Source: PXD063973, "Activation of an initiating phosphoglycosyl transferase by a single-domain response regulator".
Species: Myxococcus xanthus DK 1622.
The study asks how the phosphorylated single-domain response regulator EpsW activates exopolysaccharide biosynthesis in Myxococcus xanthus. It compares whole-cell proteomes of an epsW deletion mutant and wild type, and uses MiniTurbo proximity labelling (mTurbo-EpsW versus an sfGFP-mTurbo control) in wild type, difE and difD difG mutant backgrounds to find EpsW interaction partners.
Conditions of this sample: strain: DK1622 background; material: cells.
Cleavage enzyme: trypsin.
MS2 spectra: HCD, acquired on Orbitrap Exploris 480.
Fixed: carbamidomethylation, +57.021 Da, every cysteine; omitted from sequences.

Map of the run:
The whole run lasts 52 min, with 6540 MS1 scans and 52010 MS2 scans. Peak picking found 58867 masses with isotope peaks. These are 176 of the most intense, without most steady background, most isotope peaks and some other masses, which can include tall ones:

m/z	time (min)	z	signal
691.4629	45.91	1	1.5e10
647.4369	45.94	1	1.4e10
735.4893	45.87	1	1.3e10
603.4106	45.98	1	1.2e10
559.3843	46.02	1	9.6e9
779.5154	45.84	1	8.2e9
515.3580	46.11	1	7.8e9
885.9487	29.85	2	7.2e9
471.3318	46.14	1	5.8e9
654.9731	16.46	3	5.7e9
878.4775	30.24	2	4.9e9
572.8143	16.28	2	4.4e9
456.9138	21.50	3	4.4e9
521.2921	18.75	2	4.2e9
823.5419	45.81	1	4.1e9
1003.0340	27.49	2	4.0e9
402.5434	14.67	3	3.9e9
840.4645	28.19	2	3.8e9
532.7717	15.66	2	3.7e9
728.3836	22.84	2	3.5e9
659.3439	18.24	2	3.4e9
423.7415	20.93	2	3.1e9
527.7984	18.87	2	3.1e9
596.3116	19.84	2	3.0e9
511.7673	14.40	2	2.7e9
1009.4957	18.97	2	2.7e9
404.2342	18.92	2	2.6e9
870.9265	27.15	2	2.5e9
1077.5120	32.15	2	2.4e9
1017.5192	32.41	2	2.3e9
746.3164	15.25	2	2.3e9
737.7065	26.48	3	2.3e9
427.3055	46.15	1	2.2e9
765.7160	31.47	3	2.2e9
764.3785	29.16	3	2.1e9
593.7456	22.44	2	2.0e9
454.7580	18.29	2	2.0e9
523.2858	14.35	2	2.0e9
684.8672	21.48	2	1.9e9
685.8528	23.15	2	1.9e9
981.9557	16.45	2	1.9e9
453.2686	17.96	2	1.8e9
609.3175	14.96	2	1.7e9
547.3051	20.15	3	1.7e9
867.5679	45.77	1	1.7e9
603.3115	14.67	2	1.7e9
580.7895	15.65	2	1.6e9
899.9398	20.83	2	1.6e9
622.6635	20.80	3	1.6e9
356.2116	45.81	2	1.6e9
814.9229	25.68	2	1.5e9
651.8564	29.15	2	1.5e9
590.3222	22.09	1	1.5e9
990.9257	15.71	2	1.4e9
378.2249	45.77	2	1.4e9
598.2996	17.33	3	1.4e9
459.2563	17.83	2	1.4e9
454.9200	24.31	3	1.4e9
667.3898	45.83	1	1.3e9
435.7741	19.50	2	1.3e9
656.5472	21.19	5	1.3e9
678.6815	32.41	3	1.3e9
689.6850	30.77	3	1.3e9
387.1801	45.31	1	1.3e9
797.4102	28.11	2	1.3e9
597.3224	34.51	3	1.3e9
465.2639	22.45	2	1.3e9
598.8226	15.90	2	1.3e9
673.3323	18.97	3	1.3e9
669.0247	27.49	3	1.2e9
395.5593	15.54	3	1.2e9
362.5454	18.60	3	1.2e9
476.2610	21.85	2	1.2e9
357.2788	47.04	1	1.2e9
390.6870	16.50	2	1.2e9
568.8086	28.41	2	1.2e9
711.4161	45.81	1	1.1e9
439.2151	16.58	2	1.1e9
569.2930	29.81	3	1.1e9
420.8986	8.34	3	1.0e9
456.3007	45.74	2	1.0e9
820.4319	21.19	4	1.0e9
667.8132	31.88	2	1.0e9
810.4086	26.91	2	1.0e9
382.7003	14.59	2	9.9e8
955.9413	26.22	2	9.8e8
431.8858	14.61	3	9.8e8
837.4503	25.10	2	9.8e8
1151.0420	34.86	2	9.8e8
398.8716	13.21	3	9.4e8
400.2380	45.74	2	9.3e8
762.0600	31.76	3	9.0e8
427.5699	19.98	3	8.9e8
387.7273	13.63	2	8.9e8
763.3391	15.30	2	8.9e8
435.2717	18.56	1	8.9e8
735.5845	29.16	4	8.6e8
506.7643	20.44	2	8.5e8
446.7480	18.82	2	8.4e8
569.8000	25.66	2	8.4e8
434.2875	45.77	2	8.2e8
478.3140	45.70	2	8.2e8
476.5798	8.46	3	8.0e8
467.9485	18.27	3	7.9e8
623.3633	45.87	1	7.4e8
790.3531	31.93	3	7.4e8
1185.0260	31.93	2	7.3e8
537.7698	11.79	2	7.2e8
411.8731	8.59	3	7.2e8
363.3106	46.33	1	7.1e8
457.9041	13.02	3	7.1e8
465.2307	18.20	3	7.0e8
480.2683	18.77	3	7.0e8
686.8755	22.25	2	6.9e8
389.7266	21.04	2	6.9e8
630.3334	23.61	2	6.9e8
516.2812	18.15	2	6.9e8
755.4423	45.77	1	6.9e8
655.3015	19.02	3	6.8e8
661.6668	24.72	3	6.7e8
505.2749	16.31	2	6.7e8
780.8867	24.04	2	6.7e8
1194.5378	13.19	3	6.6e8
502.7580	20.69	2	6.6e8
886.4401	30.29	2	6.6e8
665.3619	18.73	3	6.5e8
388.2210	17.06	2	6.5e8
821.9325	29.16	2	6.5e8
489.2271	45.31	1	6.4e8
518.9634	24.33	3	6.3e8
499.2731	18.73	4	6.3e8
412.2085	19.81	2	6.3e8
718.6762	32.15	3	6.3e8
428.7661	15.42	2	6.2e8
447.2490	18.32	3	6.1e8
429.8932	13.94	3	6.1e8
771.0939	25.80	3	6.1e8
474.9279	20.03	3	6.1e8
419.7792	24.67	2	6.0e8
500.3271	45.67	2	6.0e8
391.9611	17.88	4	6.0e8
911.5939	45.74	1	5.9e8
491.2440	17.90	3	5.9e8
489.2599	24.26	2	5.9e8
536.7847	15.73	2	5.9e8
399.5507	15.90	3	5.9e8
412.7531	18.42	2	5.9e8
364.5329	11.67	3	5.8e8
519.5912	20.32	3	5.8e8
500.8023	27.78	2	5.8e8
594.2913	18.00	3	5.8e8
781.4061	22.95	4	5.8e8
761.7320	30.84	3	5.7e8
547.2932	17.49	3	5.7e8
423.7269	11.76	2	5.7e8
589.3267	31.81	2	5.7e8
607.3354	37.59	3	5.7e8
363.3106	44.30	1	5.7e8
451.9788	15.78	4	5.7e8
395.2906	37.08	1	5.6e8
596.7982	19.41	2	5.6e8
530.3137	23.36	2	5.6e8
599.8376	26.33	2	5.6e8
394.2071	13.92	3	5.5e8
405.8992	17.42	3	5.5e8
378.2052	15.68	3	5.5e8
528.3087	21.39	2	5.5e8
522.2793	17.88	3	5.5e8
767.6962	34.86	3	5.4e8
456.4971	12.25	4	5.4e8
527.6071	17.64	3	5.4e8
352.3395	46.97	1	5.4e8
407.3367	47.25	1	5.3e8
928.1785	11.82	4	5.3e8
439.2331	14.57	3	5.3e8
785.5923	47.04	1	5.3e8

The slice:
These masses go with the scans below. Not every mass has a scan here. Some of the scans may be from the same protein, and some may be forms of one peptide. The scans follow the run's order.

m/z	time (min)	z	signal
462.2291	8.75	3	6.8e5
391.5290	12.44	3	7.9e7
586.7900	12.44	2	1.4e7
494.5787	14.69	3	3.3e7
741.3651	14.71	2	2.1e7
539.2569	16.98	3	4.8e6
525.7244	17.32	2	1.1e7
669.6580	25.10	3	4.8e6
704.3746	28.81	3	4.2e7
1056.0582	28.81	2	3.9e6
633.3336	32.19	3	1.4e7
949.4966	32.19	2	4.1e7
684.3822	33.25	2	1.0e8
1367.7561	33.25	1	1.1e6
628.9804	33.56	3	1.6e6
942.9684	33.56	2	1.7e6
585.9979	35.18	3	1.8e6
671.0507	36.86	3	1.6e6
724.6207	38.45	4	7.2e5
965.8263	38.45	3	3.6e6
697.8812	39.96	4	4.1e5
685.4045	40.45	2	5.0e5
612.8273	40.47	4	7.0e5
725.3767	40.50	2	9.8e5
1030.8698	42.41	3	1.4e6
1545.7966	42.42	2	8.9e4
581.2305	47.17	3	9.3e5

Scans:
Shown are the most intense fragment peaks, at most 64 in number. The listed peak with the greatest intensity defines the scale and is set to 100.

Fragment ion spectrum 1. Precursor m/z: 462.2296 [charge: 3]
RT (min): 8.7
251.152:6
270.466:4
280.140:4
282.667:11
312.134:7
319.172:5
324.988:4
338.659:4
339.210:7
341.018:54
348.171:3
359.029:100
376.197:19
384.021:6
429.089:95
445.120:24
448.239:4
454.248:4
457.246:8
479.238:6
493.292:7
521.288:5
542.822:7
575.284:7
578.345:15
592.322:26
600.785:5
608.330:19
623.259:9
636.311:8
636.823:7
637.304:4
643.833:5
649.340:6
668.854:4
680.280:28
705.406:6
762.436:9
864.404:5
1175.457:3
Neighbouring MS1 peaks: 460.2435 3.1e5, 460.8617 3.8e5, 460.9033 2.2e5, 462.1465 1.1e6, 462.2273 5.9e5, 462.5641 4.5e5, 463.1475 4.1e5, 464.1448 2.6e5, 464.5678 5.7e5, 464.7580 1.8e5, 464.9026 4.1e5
Peak assignments: int AAH at 280.14, y6++ at 312.13, y3 at 319.17, y4 at 376.20, a5 at 493.29, b5 at 521.29, b6 at 592.32, y12++ at 600.79, y6 at 623.26, y13++ at 636.31, y7 at 680.28, b7 at 705.41, b8 at 762.44, y9 at 864.40
Hits: {"LAAHQALGCSGGSR": "almost certain, 99%"}

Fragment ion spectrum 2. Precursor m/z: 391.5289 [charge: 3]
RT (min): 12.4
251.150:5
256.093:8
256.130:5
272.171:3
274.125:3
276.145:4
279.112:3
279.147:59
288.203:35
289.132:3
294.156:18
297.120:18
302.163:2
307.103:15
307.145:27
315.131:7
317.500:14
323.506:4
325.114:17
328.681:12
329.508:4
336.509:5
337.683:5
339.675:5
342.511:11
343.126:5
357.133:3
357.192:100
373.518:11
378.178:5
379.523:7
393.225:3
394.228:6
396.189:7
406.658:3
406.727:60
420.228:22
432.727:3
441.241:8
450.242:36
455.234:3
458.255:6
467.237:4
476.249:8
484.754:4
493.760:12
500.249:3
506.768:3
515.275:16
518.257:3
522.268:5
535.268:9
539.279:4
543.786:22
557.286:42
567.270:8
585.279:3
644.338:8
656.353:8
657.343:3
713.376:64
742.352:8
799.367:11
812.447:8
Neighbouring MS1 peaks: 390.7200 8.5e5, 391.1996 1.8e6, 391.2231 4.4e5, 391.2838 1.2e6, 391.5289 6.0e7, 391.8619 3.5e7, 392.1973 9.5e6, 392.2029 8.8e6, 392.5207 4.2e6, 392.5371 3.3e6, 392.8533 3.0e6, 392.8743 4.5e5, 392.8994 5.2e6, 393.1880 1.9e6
Peak assignments: int HI at 251.15, b3-H2O at 256.09, y4++ at 279.15, y2-H2O at 289.13, int GVH at 294.16, y2 at 307.15, y5++ at 328.68, y9+++ at 329.51, b4-H2O at 343.13, y6++ at 357.19, int VGVH at 393.23, y7++ at 406.73, y3 at 420.23, y8-H2O++ at 441.24, y8++ at 450.24, y9-H2O++ at 484.75, y9++ at 493.76, y10++ at 522.27, y4-H2O at 539.28, y4 at 557.29, y5 at 656.35, y6 at 713.38, y7 at 812.45
Hits: {"EGSSVGVHICK": "almost certain, 99%"}

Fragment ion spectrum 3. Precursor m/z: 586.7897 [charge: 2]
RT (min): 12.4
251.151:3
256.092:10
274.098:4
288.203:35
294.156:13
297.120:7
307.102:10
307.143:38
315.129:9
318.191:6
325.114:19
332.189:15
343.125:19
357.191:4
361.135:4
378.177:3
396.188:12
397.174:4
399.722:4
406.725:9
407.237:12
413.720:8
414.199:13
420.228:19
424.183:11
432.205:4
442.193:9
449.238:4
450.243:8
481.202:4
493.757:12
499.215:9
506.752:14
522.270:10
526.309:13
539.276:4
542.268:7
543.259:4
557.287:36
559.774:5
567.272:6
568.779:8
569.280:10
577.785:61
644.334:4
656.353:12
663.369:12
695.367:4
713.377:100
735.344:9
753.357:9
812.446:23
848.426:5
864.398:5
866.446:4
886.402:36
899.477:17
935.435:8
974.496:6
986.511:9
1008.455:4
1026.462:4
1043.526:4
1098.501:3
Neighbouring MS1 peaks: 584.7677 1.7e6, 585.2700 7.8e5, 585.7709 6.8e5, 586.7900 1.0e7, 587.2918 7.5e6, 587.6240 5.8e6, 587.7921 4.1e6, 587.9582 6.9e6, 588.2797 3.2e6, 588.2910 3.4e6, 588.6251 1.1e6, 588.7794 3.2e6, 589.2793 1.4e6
The same neutral mass as scan 2, at another charge and at about the same time. Recurring here: scan 2's y5, y6, y6++, y7, y7++, y8++, y9++ and y10++.
Peak assignments: int HI at 251.15, b3-H2O at 256.09, int GVH at 294.16, y2 at 307.14, b4-H2O at 343.13, y6++ at 357.19, b4 at 361.14, y7++ at 406.73, int GVHI at 407.24, y3 at 420.23, b5-H2O at 442.19, y8++ at 450.24, y9++ at 493.76, b6-H2O at 499.22, y10++ at 522.27, y4-H2O at 539.28, y4 at 557.29, p-H2O++ at 577.79, y5 at 656.35, y6 at 713.38, b8-H2O at 735.34, b8 at 753.36, y7 at 812.45, b9-H2O at 848.43, b9 at 866.45, y8 at 899.48, y9 at 986.51, b10-H2O at 1008.46, b10 at 1026.46, y10 at 1043.53
Hits: {"EGSSVGVHICK": "almost certain, 99%"}

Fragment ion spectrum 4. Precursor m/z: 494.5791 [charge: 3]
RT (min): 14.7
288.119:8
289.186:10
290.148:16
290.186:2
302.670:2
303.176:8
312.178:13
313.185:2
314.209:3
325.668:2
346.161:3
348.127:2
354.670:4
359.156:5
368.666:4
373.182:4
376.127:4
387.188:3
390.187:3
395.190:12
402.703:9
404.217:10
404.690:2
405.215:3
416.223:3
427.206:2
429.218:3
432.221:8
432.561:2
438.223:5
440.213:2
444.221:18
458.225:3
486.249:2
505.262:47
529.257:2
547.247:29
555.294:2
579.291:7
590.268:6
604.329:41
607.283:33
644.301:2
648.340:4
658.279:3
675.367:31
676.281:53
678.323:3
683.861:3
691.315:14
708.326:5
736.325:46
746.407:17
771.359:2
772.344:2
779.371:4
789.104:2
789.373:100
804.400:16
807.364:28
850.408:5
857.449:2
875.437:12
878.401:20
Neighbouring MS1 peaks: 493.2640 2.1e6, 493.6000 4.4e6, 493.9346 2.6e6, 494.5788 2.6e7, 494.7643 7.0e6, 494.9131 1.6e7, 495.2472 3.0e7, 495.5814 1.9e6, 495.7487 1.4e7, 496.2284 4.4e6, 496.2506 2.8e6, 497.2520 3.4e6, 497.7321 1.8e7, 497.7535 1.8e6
Peak assignments: int TDA at 288.12, y3 at 289.19, y6++ at 302.67, int TDAA at 359.16, b6++ at 368.67, b3 at 373.18, y4-NH3 at 387.19, y4 at 404.22, a4 at 416.22, y9-H2O++ at 429.22, y9++ at 438.22, b4 at 444.22, y5 at 505.26, a5 at 579.29, y6 at 604.33, b5 at 607.28, y7 at 675.37, a6 at 708.33, b6 at 736.33, y8 at 746.41, a7 at 779.37, b7 at 807.36, a8 at 850.41, y9 at 875.44, b8 at 878.40
Hits: {"TRDAYEAAVTDAAK": "almost certain, 99%"}

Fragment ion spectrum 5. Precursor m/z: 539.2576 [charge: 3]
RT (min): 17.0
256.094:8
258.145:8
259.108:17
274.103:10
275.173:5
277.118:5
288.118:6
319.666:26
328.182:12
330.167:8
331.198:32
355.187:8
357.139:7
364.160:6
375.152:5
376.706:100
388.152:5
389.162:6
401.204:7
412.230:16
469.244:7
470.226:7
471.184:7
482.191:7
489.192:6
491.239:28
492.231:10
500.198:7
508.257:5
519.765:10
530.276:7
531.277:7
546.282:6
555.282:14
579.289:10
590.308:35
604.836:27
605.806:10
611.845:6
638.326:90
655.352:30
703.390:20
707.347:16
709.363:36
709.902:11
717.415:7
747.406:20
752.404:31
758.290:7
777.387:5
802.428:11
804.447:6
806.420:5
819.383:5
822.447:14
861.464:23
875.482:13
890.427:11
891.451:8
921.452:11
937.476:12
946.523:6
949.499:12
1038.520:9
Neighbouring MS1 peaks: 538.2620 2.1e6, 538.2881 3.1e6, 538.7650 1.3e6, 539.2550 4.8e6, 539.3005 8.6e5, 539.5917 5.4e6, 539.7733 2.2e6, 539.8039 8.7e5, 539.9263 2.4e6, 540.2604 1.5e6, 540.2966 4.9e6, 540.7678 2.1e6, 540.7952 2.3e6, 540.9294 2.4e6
Peak assignments: y2-NH3 at 258.15, b2-H2O at 259.11, y2 at 275.17, b2 at 277.12, int ATD at 288.12, y5++ at 319.67, int TDL at 330.17, y6++ at 355.19, int PEH at 364.16, b3-H2O at 388.15, int ATDL at 401.20, y3 at 412.23, y8++ at 469.24, y9++ at 519.77, y10-H2O++ at 546.28, y10++ at 555.28, y11++ at 605.81, y5 at 638.33, y6 at 709.36, y7 at 822.45, y8 at 937.48, y9 at 1038.52
Hits: {"EFETATDLAPEHQK": "almost certain, 99%"}
Apparently also in the isolation window: KFGSVLDPSK/2 at m/z 539.30, with y3 at 331.20, b7 at 747.41, y8 at 802.43, y9 at 949.50

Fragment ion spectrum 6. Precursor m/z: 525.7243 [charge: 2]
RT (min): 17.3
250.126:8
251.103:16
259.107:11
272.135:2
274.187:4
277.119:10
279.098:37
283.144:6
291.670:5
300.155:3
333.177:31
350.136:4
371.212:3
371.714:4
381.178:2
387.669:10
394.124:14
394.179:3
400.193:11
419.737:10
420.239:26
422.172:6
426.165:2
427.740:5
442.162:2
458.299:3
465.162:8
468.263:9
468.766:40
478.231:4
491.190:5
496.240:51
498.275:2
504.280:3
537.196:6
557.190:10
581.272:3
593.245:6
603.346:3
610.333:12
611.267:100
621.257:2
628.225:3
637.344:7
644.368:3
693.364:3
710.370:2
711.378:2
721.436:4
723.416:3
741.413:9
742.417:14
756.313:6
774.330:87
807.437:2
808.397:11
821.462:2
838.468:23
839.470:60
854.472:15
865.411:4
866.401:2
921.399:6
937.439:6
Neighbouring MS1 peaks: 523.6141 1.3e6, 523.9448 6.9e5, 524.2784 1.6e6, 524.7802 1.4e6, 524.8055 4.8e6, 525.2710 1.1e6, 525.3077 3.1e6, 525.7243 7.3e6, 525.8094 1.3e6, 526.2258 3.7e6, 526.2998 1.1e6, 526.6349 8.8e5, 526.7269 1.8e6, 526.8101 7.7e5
Peak assignments: int YD-CO at 251.10, b2-H2O at 259.11, b2 at 277.12, int YD at 279.10, y3 at 333.18, int YDA at 350.14, y6++ at 387.67, int DYD at 394.12, b3-H2O at 422.17, int FYD at 426.17, int YDY at 442.16, int DYDA at 465.16, y4-H2O at 478.23, y4 at 496.24, b4-H2O at 537.20, int YDYD at 557.19, y5 at 611.27, y6-H2O at 756.31, y6 at 774.33, y7 at 921.40
Hits: {"EFYDYDAK": "almost certain, 99%"}

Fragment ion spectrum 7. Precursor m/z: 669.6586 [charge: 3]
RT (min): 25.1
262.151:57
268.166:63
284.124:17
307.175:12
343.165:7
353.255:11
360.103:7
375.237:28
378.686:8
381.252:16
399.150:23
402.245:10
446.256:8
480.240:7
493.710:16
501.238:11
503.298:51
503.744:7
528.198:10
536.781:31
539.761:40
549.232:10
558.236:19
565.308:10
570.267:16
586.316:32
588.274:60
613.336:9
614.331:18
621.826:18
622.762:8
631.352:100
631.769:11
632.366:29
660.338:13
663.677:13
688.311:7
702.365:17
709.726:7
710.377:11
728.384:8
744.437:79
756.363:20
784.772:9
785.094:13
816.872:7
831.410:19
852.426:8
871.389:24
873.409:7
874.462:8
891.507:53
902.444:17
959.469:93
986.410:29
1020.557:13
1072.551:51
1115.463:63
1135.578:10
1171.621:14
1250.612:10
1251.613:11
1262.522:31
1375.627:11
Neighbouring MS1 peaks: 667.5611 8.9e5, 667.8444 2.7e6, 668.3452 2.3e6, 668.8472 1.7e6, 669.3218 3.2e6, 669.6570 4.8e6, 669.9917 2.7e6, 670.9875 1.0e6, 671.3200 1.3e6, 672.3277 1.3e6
Peak assignments: y2 at 262.15, int PAD at 284.12, y5-H2O++ at 307.18, b7++ at 343.17, int DDE at 360.10, y3 at 375.24, b8++ at 378.69, int PADD at 399.15, y7++ at 446.26, b10++ at 493.71, b5 at 501.24, y4 at 503.30, int PADDE at 528.20, b11-H2O++ at 549.23, b11++ at 558.24, b6-H2O at 570.27, b6 at 588.27, y5-H2O at 613.34, y5-NH3 at 614.33, b12-H2O++ at 622.76, y5 at 631.35, b12++ at 631.77, b13++ at 688.31, y6 at 744.44, b8 at 756.36, b9 at 871.39, y7 at 891.51, b10 at 986.41, y8 at 1020.56, b11 at 1115.46, y9 at 1135.58, y10 at 1250.61, y10 iso1 at 1251.61, b12 at 1262.52, b13 at 1375.63
Hits: {"GRGETSPADDEFLQQLSR isolated at M+1": "almost certain, 99%"}

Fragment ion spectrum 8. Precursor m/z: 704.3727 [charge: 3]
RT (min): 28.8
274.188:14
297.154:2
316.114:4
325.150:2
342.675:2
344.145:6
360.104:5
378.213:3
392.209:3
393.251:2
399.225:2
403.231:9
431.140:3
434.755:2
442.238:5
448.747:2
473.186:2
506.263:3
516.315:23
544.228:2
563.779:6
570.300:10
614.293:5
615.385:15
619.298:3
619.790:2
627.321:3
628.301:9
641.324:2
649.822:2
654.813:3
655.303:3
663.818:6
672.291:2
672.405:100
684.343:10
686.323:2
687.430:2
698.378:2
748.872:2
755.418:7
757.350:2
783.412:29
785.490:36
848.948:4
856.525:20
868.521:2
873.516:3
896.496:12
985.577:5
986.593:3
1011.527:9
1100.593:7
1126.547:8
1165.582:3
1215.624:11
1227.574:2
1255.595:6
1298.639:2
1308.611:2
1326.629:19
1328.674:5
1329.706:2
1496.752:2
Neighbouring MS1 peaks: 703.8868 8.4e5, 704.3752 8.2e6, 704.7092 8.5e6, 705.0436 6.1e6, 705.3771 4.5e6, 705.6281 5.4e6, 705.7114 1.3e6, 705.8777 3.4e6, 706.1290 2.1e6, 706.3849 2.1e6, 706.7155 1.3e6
Peak assignments: y2 at 274.19, int DEA at 316.11, b7++ at 342.68, int LDD at 344.15, int DDE at 360.10, b8++ at 392.21, y7++ at 393.25, int GVIE at 399.23, y3 at 403.23, int DDEA at 431.14, b4 at 442.24, b9++ at 448.75, int LDDE at 473.19, b10++ at 506.26, y4 at 516.32, b11++ at 563.78, b5 at 570.30, y5 at 615.39, b12-H2O++ at 619.30, b12-NH3++ at 619.79, b6 at 627.32, b12++ at 628.30, b13-H2O++ at 654.81, b13-NH3++ at 655.30, b13++ at 663.82, y6 at 672.41, b7 at 684.34, p-H2O+++ at 698.38, b15++ at 748.87, a8 at 755.42, b8 at 783.41, y7 at 785.49, y8 at 856.53, b9 at 896.50, y9 at 985.58, b10 at 1011.53, y10 at 1100.59, b11 at 1126.55, y11 at 1215.62, b12 at 1255.60, a13 at 1298.64, b13-H2O at 1308.61, b13 at 1326.63
Hits: {"GREVQGGVLDDEALGVIEVR": "almost certain, 99%"}

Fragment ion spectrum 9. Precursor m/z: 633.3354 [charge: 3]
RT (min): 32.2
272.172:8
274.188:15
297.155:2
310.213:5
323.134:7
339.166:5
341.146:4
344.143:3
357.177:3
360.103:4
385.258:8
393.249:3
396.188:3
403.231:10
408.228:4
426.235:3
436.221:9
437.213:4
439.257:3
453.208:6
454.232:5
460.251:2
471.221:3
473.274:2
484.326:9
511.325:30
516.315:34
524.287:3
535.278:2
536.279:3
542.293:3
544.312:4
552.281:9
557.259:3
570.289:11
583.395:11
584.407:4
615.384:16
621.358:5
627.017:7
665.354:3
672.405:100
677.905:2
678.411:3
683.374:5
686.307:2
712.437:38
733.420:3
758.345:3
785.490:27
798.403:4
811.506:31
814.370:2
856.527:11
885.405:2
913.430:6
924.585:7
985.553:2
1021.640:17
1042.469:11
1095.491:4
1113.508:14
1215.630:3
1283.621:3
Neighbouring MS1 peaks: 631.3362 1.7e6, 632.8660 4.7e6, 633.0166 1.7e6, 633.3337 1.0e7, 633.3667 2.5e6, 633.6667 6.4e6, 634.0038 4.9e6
Compared with scan 8, this peptide measures about 213.11 Da lighter. Shared peaks include that scan's y3, y4, y5, y6, y7, y7++, y8 and y11. Shifted by that mass: that scan's b7 to 471.22 (b5 here), b8 to 570.29 (b6 here), b9 to 683.37 (b7 here), b10 to 798.40 (b8 here), b11 to 913.43 (b9 here).
Peak assignments: y2 at 274.19, b3-H2O at 339.17, b3 at 357.18, int DDE at 360.10, y7++ at 393.25, b4-H2O at 396.19, y3 at 403.23, b5-H2O at 453.21, b5 at 471.22, y4 at 516.32, y10-NH3++ at 542.29, b6-H2O at 552.28, b6 at 570.29, y5 at 615.38, y6 at 672.41, b7 at 683.37, y7 at 785.49, b8 at 798.40, y8 at 856.53, b9 at 913.43, b10 at 1042.47, b11-H2O at 1095.49, b11 at 1113.51, y11 at 1215.63, b13 at 1283.62
Hits: {"EVQGGVLDDEALGVIEVR": "almost certain, 99%"}
Apparently also in the isolation window: ENPLVEVVLPR/2 at m/z 632.87, with y2 at 272.17, b3 at 341.15, y3 at 385.26, b4 at 454.23, y4 at 484.33, y5 at 583.40, y6 at 712.44, y7 at 811.51, y8 at 924.59, y9 at 1021.64

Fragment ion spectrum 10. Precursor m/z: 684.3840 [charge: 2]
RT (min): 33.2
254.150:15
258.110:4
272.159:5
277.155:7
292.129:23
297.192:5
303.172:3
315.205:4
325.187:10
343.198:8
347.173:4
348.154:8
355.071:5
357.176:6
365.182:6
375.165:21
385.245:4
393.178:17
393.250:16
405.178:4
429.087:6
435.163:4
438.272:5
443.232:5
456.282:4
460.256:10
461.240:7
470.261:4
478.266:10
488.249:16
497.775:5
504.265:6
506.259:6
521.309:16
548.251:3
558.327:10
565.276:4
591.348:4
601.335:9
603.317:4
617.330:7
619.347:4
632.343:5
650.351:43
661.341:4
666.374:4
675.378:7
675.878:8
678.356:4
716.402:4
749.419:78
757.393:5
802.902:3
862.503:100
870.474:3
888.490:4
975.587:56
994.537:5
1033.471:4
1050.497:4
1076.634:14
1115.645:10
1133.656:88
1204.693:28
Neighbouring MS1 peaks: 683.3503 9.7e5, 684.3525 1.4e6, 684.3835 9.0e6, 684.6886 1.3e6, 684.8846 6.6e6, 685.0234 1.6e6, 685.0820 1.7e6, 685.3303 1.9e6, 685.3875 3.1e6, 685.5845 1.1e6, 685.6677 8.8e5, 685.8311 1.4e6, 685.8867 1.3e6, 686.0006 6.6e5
Peak assignments: int GTL-H2O at 254.15, int EQ at 258.11, int GTL at 272.16, b3 at 292.13, int AGTL at 343.20, int VEQ at 357.18, a4 at 365.18, b4-H2O at 375.17, int GTLL at 385.25, b4 at 393.18, y3 at 393.25, int EQF at 405.18, int LVEQ at 470.26, a5 at 478.27, b5-H2O at 488.25, b5 at 506.26, y4 at 521.31, y10-H2O++ at 558.33, a6 at 591.35, b6-H2O at 601.34, b6 at 619.35, y5-H2O at 632.34, y5 at 650.35, p-H2O++ at 675.38, p-H2O++ iso1 at 675.88, y6 at 749.42, y7 at 862.50, y8 at 975.59, y9 at 1076.63, y10-H2O at 1115.65, y10 at 1133.66, y11 at 1204.69
Hits: {"YAGTLLVEQFVK": "almost certain, 99%"}

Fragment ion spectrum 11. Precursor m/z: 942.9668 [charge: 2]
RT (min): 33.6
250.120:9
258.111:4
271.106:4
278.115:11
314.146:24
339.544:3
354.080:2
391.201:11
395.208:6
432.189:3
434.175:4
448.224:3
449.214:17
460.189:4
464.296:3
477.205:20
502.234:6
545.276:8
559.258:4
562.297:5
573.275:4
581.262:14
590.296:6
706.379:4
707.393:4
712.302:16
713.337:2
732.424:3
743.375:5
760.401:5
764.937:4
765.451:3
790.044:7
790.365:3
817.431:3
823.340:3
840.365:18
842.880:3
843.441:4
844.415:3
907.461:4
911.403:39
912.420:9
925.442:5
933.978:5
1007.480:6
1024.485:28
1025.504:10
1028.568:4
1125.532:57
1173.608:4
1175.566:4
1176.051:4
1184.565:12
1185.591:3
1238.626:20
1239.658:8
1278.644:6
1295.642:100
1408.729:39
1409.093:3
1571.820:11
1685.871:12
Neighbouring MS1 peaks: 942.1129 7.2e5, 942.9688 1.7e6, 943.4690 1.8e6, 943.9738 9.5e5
Peak assignments: int NY-CO at 250.12, int NY at 278.12, b3 at 314.15, y3 at 395.21, a4 at 449.21, b4-NH3 at 460.19, b4 at 477.21, a5 at 562.30, b5-NH3 at 573.28, y5 at 581.26, b5 at 590.30, y6 at 712.30, b7-NH3 at 743.38, b7 at 760.40, y7-NH3 at 823.34, y7 at 840.37, b8-H2O at 843.44, b8-NH3 at 844.42, y16++ at 907.46, y8 at 911.40, p-H2O++ at 933.98, y9-NH3 at 1007.48, y9 at 1024.49, y10 at 1125.53, b11 at 1173.61, y11 at 1238.63, y12 at 1295.64, y13 at 1408.73, y14 at 1571.82
Hits: {"AQNYLGLTLAQMGEYGR": "almost certain, 99%"}

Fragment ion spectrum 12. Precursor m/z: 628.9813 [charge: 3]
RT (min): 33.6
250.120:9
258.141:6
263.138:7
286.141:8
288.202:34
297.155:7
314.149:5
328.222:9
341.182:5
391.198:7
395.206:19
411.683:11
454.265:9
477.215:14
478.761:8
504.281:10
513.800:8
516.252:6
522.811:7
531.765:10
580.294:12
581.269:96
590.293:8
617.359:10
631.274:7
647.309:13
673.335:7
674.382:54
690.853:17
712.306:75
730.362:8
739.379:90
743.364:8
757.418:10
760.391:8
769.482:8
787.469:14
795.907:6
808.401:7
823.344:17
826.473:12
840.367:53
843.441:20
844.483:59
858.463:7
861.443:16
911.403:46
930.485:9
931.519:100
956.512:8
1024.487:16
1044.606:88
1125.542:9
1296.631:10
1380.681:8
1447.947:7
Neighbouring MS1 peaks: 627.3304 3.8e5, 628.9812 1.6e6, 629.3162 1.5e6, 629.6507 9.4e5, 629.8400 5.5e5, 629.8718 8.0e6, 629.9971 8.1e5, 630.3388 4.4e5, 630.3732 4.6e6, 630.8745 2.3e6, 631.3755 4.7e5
The same neutral mass as scan 11, in a different charge state and at about the same time. Shared peaks include scan 11's b7, y3, y5, y6, y7, y8, y9 and y10.
Peak assignments: b3 at 314.15, int LTL at 328.22, int NYL at 391.20, y3 at 395.21, y7-H2O++ at 411.68, b4 at 477.22, y5 at 581.27, b5 at 590.29, b6 at 647.31, y6 at 712.31, b7-NH3 at 743.36, b7 at 760.39, y7-NH3 at 823.34, y7 at 840.37, b8-H2O at 843.44, b8 at 861.44, y8 at 911.40, b9-H2O at 956.51, y9 at 1024.49, y10 at 1125.54
Hits: {"AQNYLGLTLAQMGEYGR": "almost certain, 99%"}

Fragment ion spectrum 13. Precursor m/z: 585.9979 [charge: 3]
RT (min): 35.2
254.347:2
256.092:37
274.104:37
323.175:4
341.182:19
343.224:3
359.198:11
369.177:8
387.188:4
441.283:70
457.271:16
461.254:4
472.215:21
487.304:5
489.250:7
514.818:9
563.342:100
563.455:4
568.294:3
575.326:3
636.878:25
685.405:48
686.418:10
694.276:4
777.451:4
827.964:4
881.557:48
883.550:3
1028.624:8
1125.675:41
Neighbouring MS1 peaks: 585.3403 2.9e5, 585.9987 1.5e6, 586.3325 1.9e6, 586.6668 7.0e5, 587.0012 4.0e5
Peak assignments: b3-H2O at 256.09, b3 at 274.10, y6++ at 343.22, b4-H2O at 369.18, b4 at 387.19, y8++ at 441.28, y4 at 487.30, int PFPF at 489.25, y9++ at 514.82, y10++ at 563.34, y11++ at 636.88, y12++ at 685.41, y8 at 881.56, y9 at 1028.62, y10 at 1125.68
Hits: {"ADSLPFPFPVVVKPSR": "almost certain, 99%"}

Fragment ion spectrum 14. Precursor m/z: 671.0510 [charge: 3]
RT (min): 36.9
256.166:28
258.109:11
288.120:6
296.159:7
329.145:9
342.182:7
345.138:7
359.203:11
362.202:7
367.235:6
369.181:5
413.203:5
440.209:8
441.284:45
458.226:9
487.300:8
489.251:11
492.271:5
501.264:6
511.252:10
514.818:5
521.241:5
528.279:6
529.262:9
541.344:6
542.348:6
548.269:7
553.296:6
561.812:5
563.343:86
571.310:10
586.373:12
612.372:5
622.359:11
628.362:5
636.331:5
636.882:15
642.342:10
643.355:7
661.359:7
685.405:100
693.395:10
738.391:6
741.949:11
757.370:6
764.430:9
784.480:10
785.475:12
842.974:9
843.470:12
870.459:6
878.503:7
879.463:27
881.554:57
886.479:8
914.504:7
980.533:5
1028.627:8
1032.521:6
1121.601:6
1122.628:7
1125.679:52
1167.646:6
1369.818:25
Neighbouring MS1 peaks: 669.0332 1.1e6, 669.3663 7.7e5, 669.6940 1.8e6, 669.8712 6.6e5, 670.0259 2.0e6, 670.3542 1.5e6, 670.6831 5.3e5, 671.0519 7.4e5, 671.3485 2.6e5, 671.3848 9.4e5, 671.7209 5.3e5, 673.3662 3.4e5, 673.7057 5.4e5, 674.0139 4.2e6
Compared with scan 13, the neutral mass is about 255.16 Da heavier. Shared peaks include that scan's y8, y8++, y9, y9++, y10, y10++, y11++ and y12++. Moved by the same mass: that scan's b3 to 529.26 (b6 here), b4 to 642.34 (b7 here).
Peak assignments: b3 at 256.17, int AAD at 258.11, int AAAD at 329.15, y3-NH3 at 342.18, y3 at 359.20, int DSLP at 413.20, y8++ at 441.28, y4 at 487.30, int PFPF at 489.25, b6-H2O at 511.25, y9++ at 514.82, b6 at 529.26, y10++ at 563.34, y5 at 586.37, y11-NH3++ at 628.36, y11++ at 636.88, b7 at 642.34, y12++ at 685.41, y13++ at 741.95, y14++ at 785.48, y15++ at 842.97, y15++ iso1 at 843.47, y16++ at 878.50, y8 at 881.55, b9 at 886.48, y9 at 1028.63, y10 at 1125.68, y12 at 1369.82
Hits: {"LAAADSLPFPFPVVVKPSR": "almost certain, 99%"}

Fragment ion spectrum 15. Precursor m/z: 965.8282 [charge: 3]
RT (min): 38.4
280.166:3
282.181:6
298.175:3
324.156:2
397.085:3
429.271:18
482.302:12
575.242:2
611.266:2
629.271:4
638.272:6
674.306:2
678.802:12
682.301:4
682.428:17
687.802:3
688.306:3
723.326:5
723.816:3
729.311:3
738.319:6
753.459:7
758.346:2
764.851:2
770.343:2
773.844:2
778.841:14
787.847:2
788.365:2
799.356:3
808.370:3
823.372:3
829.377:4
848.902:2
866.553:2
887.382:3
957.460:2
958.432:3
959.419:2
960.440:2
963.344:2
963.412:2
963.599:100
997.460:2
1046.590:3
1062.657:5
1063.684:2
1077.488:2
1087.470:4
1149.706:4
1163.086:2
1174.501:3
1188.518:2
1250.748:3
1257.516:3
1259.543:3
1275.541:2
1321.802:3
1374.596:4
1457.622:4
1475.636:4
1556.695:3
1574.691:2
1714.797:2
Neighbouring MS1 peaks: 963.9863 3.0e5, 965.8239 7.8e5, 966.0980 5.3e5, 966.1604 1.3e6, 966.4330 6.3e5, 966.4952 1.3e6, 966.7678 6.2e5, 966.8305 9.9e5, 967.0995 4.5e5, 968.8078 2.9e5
Peak assignments: int PLA at 282.18, int PPE at 324.16, y9++ at 482.30, b6 at 611.27, b7 at 682.30, y6 at 682.43, y7 at 753.46, b8 at 829.38, y8 at 866.55, b9 at 958.43, y9 at 963.60, y10 at 1062.66, b10 at 1087.47, y11 at 1149.71, b11 at 1188.52, y12 at 1250.75, b12 at 1259.54, y13 at 1321.80, b13 at 1374.60, b14-H2O at 1457.62, b14 at 1475.64, b15-H2O at 1556.70, b15 at 1574.69
Hits: {"EAPPESAFEETADTVATSVPLAPVPLTR": "almost certain, 99%"}

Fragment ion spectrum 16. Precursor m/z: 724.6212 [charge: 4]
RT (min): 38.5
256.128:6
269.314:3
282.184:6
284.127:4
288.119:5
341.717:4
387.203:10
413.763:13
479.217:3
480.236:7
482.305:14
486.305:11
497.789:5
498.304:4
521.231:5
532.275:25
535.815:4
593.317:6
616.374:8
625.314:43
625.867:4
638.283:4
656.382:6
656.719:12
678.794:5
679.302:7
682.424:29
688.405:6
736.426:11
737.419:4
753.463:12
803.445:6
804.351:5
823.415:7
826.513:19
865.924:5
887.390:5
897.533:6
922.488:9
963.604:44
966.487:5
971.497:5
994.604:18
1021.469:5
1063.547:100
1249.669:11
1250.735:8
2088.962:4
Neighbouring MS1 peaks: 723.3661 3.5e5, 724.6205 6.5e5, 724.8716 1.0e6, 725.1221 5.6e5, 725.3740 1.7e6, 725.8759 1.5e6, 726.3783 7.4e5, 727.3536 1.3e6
Same neutral mass as scan 15, in a different charge state and at about the same time. Recurring here: that scan's y6, y7, y9, y9++ and y12.
Peak assignments: int PLA at 282.18, int ESA at 288.12, y6++ at 341.72, y9++ at 482.31, y4 at 486.31, y12++ at 625.87, y6 at 682.42, y7-NH3 at 736.43, y7 at 753.46, y9 at 963.60, y12 at 1250.74
Hits: {"EAPPESAFEETADTVATSVPLAPVPLTR": "about even, 60%"}

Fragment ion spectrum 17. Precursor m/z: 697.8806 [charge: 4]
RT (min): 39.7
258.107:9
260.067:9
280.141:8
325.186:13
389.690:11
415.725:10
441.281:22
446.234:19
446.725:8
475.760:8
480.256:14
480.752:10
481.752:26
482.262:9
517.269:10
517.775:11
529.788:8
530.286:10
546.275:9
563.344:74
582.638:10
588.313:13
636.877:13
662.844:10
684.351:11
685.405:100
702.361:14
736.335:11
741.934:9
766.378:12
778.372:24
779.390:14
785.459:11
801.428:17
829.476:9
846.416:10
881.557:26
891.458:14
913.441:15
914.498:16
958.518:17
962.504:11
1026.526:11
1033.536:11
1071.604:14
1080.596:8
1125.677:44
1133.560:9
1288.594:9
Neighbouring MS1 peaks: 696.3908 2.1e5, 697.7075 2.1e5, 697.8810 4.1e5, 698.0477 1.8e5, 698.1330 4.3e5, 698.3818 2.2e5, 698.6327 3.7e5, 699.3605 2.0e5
Compared with scan 14, the neutral mass is about 777.36 Da heavier. Shared peaks include scan 14's y8, y8++, y10, y10++, y11++, y12++ and y14++. Moved by the same mass: that scan's b3 to 1033.54 (b11 here).
Peak assignments: int DAA at 258.11, b8++ at 389.69, y8++ at 441.28, b9++ at 446.23, b10++ at 481.75, b11++ at 517.27, b11++ iso1 at 517.78, y10++ at 563.34, y11++ at 636.88, y12++ at 685.41, b8 at 778.37, y14++ at 785.46, y8 at 881.56, b9 at 891.46, b10 at 962.50, b11 at 1033.54, y10 at 1125.68
Hits: {"SFKDAASALAAADSLPFPFPVVVKPSR": "highly likely, 90%"}
Apparently also in the isolation window: NPLLEIAVELER/2 at m/z 698.39, with b3 at 325.19, y7 at 829.48, y8 at 958.52, y9 at 1071.60

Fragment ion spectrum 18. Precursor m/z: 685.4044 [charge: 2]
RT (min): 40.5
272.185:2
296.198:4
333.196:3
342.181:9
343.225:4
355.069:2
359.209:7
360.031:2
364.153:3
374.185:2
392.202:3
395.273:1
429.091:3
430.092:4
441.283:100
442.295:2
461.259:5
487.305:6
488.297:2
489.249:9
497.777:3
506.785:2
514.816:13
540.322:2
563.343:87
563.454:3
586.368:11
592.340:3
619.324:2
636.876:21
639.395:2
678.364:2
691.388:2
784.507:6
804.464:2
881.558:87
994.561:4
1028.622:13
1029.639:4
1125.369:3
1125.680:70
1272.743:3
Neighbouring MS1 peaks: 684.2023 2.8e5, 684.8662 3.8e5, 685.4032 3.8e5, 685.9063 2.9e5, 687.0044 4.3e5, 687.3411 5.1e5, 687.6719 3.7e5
Against scan 13, this peptide measures about 386.18 Da lighter. Shared peaks include scan 13's y6++, y8, y8++, y9, y9++, y10, y10++ and y11++.
Peak assignments: int PVV at 296.20, b3 at 342.18, y6++ at 343.23, y3 at 359.21, y8++ at 441.28, y4 at 487.31, b4 at 489.25, y9++ at 514.82, int PFPVV at 540.32, y10++ at 563.34, y5 at 586.37, y11++ at 636.88, y7 at 784.51, y8 at 881.56, y9 at 1028.62, y10 at 1125.68, y11 at 1272.74
Hits: {"PFPFPVVVKPSR": "almost certain, 99%"}

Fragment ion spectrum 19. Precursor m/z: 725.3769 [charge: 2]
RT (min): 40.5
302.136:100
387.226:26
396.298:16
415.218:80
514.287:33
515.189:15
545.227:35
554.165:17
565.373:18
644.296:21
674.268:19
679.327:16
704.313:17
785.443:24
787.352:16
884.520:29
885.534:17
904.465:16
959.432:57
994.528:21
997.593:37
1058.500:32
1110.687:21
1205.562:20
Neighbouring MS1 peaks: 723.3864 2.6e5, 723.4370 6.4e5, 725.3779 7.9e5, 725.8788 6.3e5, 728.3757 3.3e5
Peak assignments: b3 at 302.14, a4 at 387.23, b4 at 415.22, b5 at 514.29, b10 at 959.43, b11 at 1058.50, b12 at 1205.56
Hits: {"SDVIVTDGGDVFLL": "highly likely, 90%"}

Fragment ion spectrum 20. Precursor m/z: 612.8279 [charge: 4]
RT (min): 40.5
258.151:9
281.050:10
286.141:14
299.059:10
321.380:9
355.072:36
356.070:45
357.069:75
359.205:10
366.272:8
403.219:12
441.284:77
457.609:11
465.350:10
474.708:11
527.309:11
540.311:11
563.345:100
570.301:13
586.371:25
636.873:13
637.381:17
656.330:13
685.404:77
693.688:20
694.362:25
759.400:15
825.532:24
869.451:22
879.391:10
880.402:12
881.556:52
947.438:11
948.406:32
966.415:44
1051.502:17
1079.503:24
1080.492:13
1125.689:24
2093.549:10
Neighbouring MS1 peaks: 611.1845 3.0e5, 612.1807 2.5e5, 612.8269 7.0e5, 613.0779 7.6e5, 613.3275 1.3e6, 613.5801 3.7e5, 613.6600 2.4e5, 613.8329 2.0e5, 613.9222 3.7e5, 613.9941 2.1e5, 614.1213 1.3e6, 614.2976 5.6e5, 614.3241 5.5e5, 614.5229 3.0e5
Peak assignments: y3 at 359.21, y8++ at 441.28, y10++ at 563.35, y5 at 586.37, y11++ at 636.87, y11++ iso1 at 637.38, y12++ at 685.40, b10 at 879.39, y8 at 881.56, b11-H2O at 948.41, b11 at 966.42, a12 at 1051.50, b12 at 1079.50, y10 at 1125.69
Hits: {"DAASALAAADSLPFPFPVVVKPSR plus a sodium ion in place of a proton (+21.982 Da), site not determined": "about even, 40%"}

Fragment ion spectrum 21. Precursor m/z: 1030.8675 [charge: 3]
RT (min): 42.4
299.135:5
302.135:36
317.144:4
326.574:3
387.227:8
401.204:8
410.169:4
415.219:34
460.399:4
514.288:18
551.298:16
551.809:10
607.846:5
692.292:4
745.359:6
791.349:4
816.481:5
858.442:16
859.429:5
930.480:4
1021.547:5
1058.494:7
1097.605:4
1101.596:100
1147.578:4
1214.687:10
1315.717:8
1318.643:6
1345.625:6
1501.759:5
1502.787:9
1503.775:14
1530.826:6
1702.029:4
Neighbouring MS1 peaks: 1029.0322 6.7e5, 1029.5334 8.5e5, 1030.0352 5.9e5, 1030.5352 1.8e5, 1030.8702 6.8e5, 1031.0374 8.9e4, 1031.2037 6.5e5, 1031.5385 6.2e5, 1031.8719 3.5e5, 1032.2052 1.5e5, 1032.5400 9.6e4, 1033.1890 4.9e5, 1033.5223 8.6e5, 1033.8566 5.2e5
Compared with scan 19, the neutral mass is about 1640.84 Da heavier. Shared peaks include that scan's b3, b4, b5 and b11.
Peak assignments: int TNT-H2O at 299.14, b3 at 302.14, int TNT at 317.14, a4 at 387.23, b4 at 415.22, b5 at 514.29, y11++ at 551.30, y12++ at 607.85, y8 at 816.48, y9-NH3 at 930.48, b11 at 1058.49, y11 at 1101.60, y12 at 1214.69, y13 at 1315.72, b13 at 1318.64, y15 at 1530.83
Hits: {"SDVIVTDGGDVFLLETNTLPGMTASSLLPK": "highly likely, 90%"}

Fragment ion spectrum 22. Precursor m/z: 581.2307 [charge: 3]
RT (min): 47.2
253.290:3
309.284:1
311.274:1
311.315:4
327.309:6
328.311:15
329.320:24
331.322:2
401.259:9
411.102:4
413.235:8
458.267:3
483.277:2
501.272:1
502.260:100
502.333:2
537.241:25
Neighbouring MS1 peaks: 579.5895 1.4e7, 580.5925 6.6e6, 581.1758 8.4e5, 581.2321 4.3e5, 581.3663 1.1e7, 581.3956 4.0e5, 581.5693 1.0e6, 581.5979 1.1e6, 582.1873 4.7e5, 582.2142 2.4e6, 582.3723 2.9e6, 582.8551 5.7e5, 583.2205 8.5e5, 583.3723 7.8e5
Peak assignments: none
Hits: no reliable match

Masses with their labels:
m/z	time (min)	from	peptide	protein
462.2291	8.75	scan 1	LAAHQALGCSGGSR	ddl
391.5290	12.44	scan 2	EGSSVGVHICK	ddl
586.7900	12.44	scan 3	EGSSVGVHICK	ddl
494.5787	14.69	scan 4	TRDAYEAAVTDAAK	ddl
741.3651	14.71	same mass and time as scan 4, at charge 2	TRDAYEAAVTDAAK	ddl
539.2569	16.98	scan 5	EFETATDLAPEHQK	TPR domain protein (Q1D3I0)
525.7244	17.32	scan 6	EFYDYDAK	ddl
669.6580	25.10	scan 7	GRGETSPADDEFLQQLSR isolated at M+1	TPR domain protein (Q1D3I0)
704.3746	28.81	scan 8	GREVQGGVLDDEALGVIEVR	ddl
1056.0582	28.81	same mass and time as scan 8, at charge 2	GREVQGGVLDDEALGVIEVR	ddl
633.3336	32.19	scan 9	EVQGGVLDDEALGVIEVR	ddl
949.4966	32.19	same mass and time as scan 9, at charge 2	EVQGGVLDDEALGVIEVR	ddl
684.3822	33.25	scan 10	YAGTLLVEQFVK	ddl
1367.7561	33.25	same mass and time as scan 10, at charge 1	YAGTLLVEQFVK	ddl
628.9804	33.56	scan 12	AQNYLGLTLAQMGEYGR	TPR domain protein (Q1D3I0)
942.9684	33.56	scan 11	AQNYLGLTLAQMGEYGR	TPR domain protein (Q1D3I0)
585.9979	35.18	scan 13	ADSLPFPFPVVVKPSR	ddl
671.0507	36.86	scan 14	LAAADSLPFPFPVVVKPSR	ddl
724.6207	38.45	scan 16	EAPPESAFEETADTVATSVPLAPVPLTR (uncertain)	TPR domain protein (Q1D3I0), if the peptide is right
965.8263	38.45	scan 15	EAPPESAFEETADTVATSVPLAPVPLTR	TPR domain protein (Q1D3I0)
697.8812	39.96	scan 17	SFKDAASALAAADSLPFPFPVVVKPSR	ddl
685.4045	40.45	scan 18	PFPFPVVVKPSR	ddl
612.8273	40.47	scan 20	DAASALAAADSLPFPFPVVVKPSR, carrying a sodium ion in place of a proton (+21.982 Da) at an undetermined site (only a guess)	ddl, if the peptide is right
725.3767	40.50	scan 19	SDVIVTDGGDVFLL	ddl
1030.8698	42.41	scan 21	SDVIVTDGGDVFLLETNTLPGMTASSLLPK	ddl
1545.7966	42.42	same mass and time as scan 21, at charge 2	SDVIVTDGGDVFLLETNTLPGMTASSLLPK	ddl
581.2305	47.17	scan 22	not assigned	-

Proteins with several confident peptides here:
- Scans 1, 2, 3, 4, 6, 8, 9, 10, 13, 14, 17, 18, 19 and 21: 13 peptides of D-alanine--D-alanine ligase (ddl, Q1D0T3). These scans cover residues 129-212, 216-223 and 251-294 of its 318 residues. Scan 20 may belong here too.
- Scans 5, 7, 11, 12 and 15: 4 peptides of TPR domain protein (MXAN_4627, Q1D3I0). These scans cover residues 7-24, 108-138 and 231-258 of its 498 residues. Scan 16 may belong here too.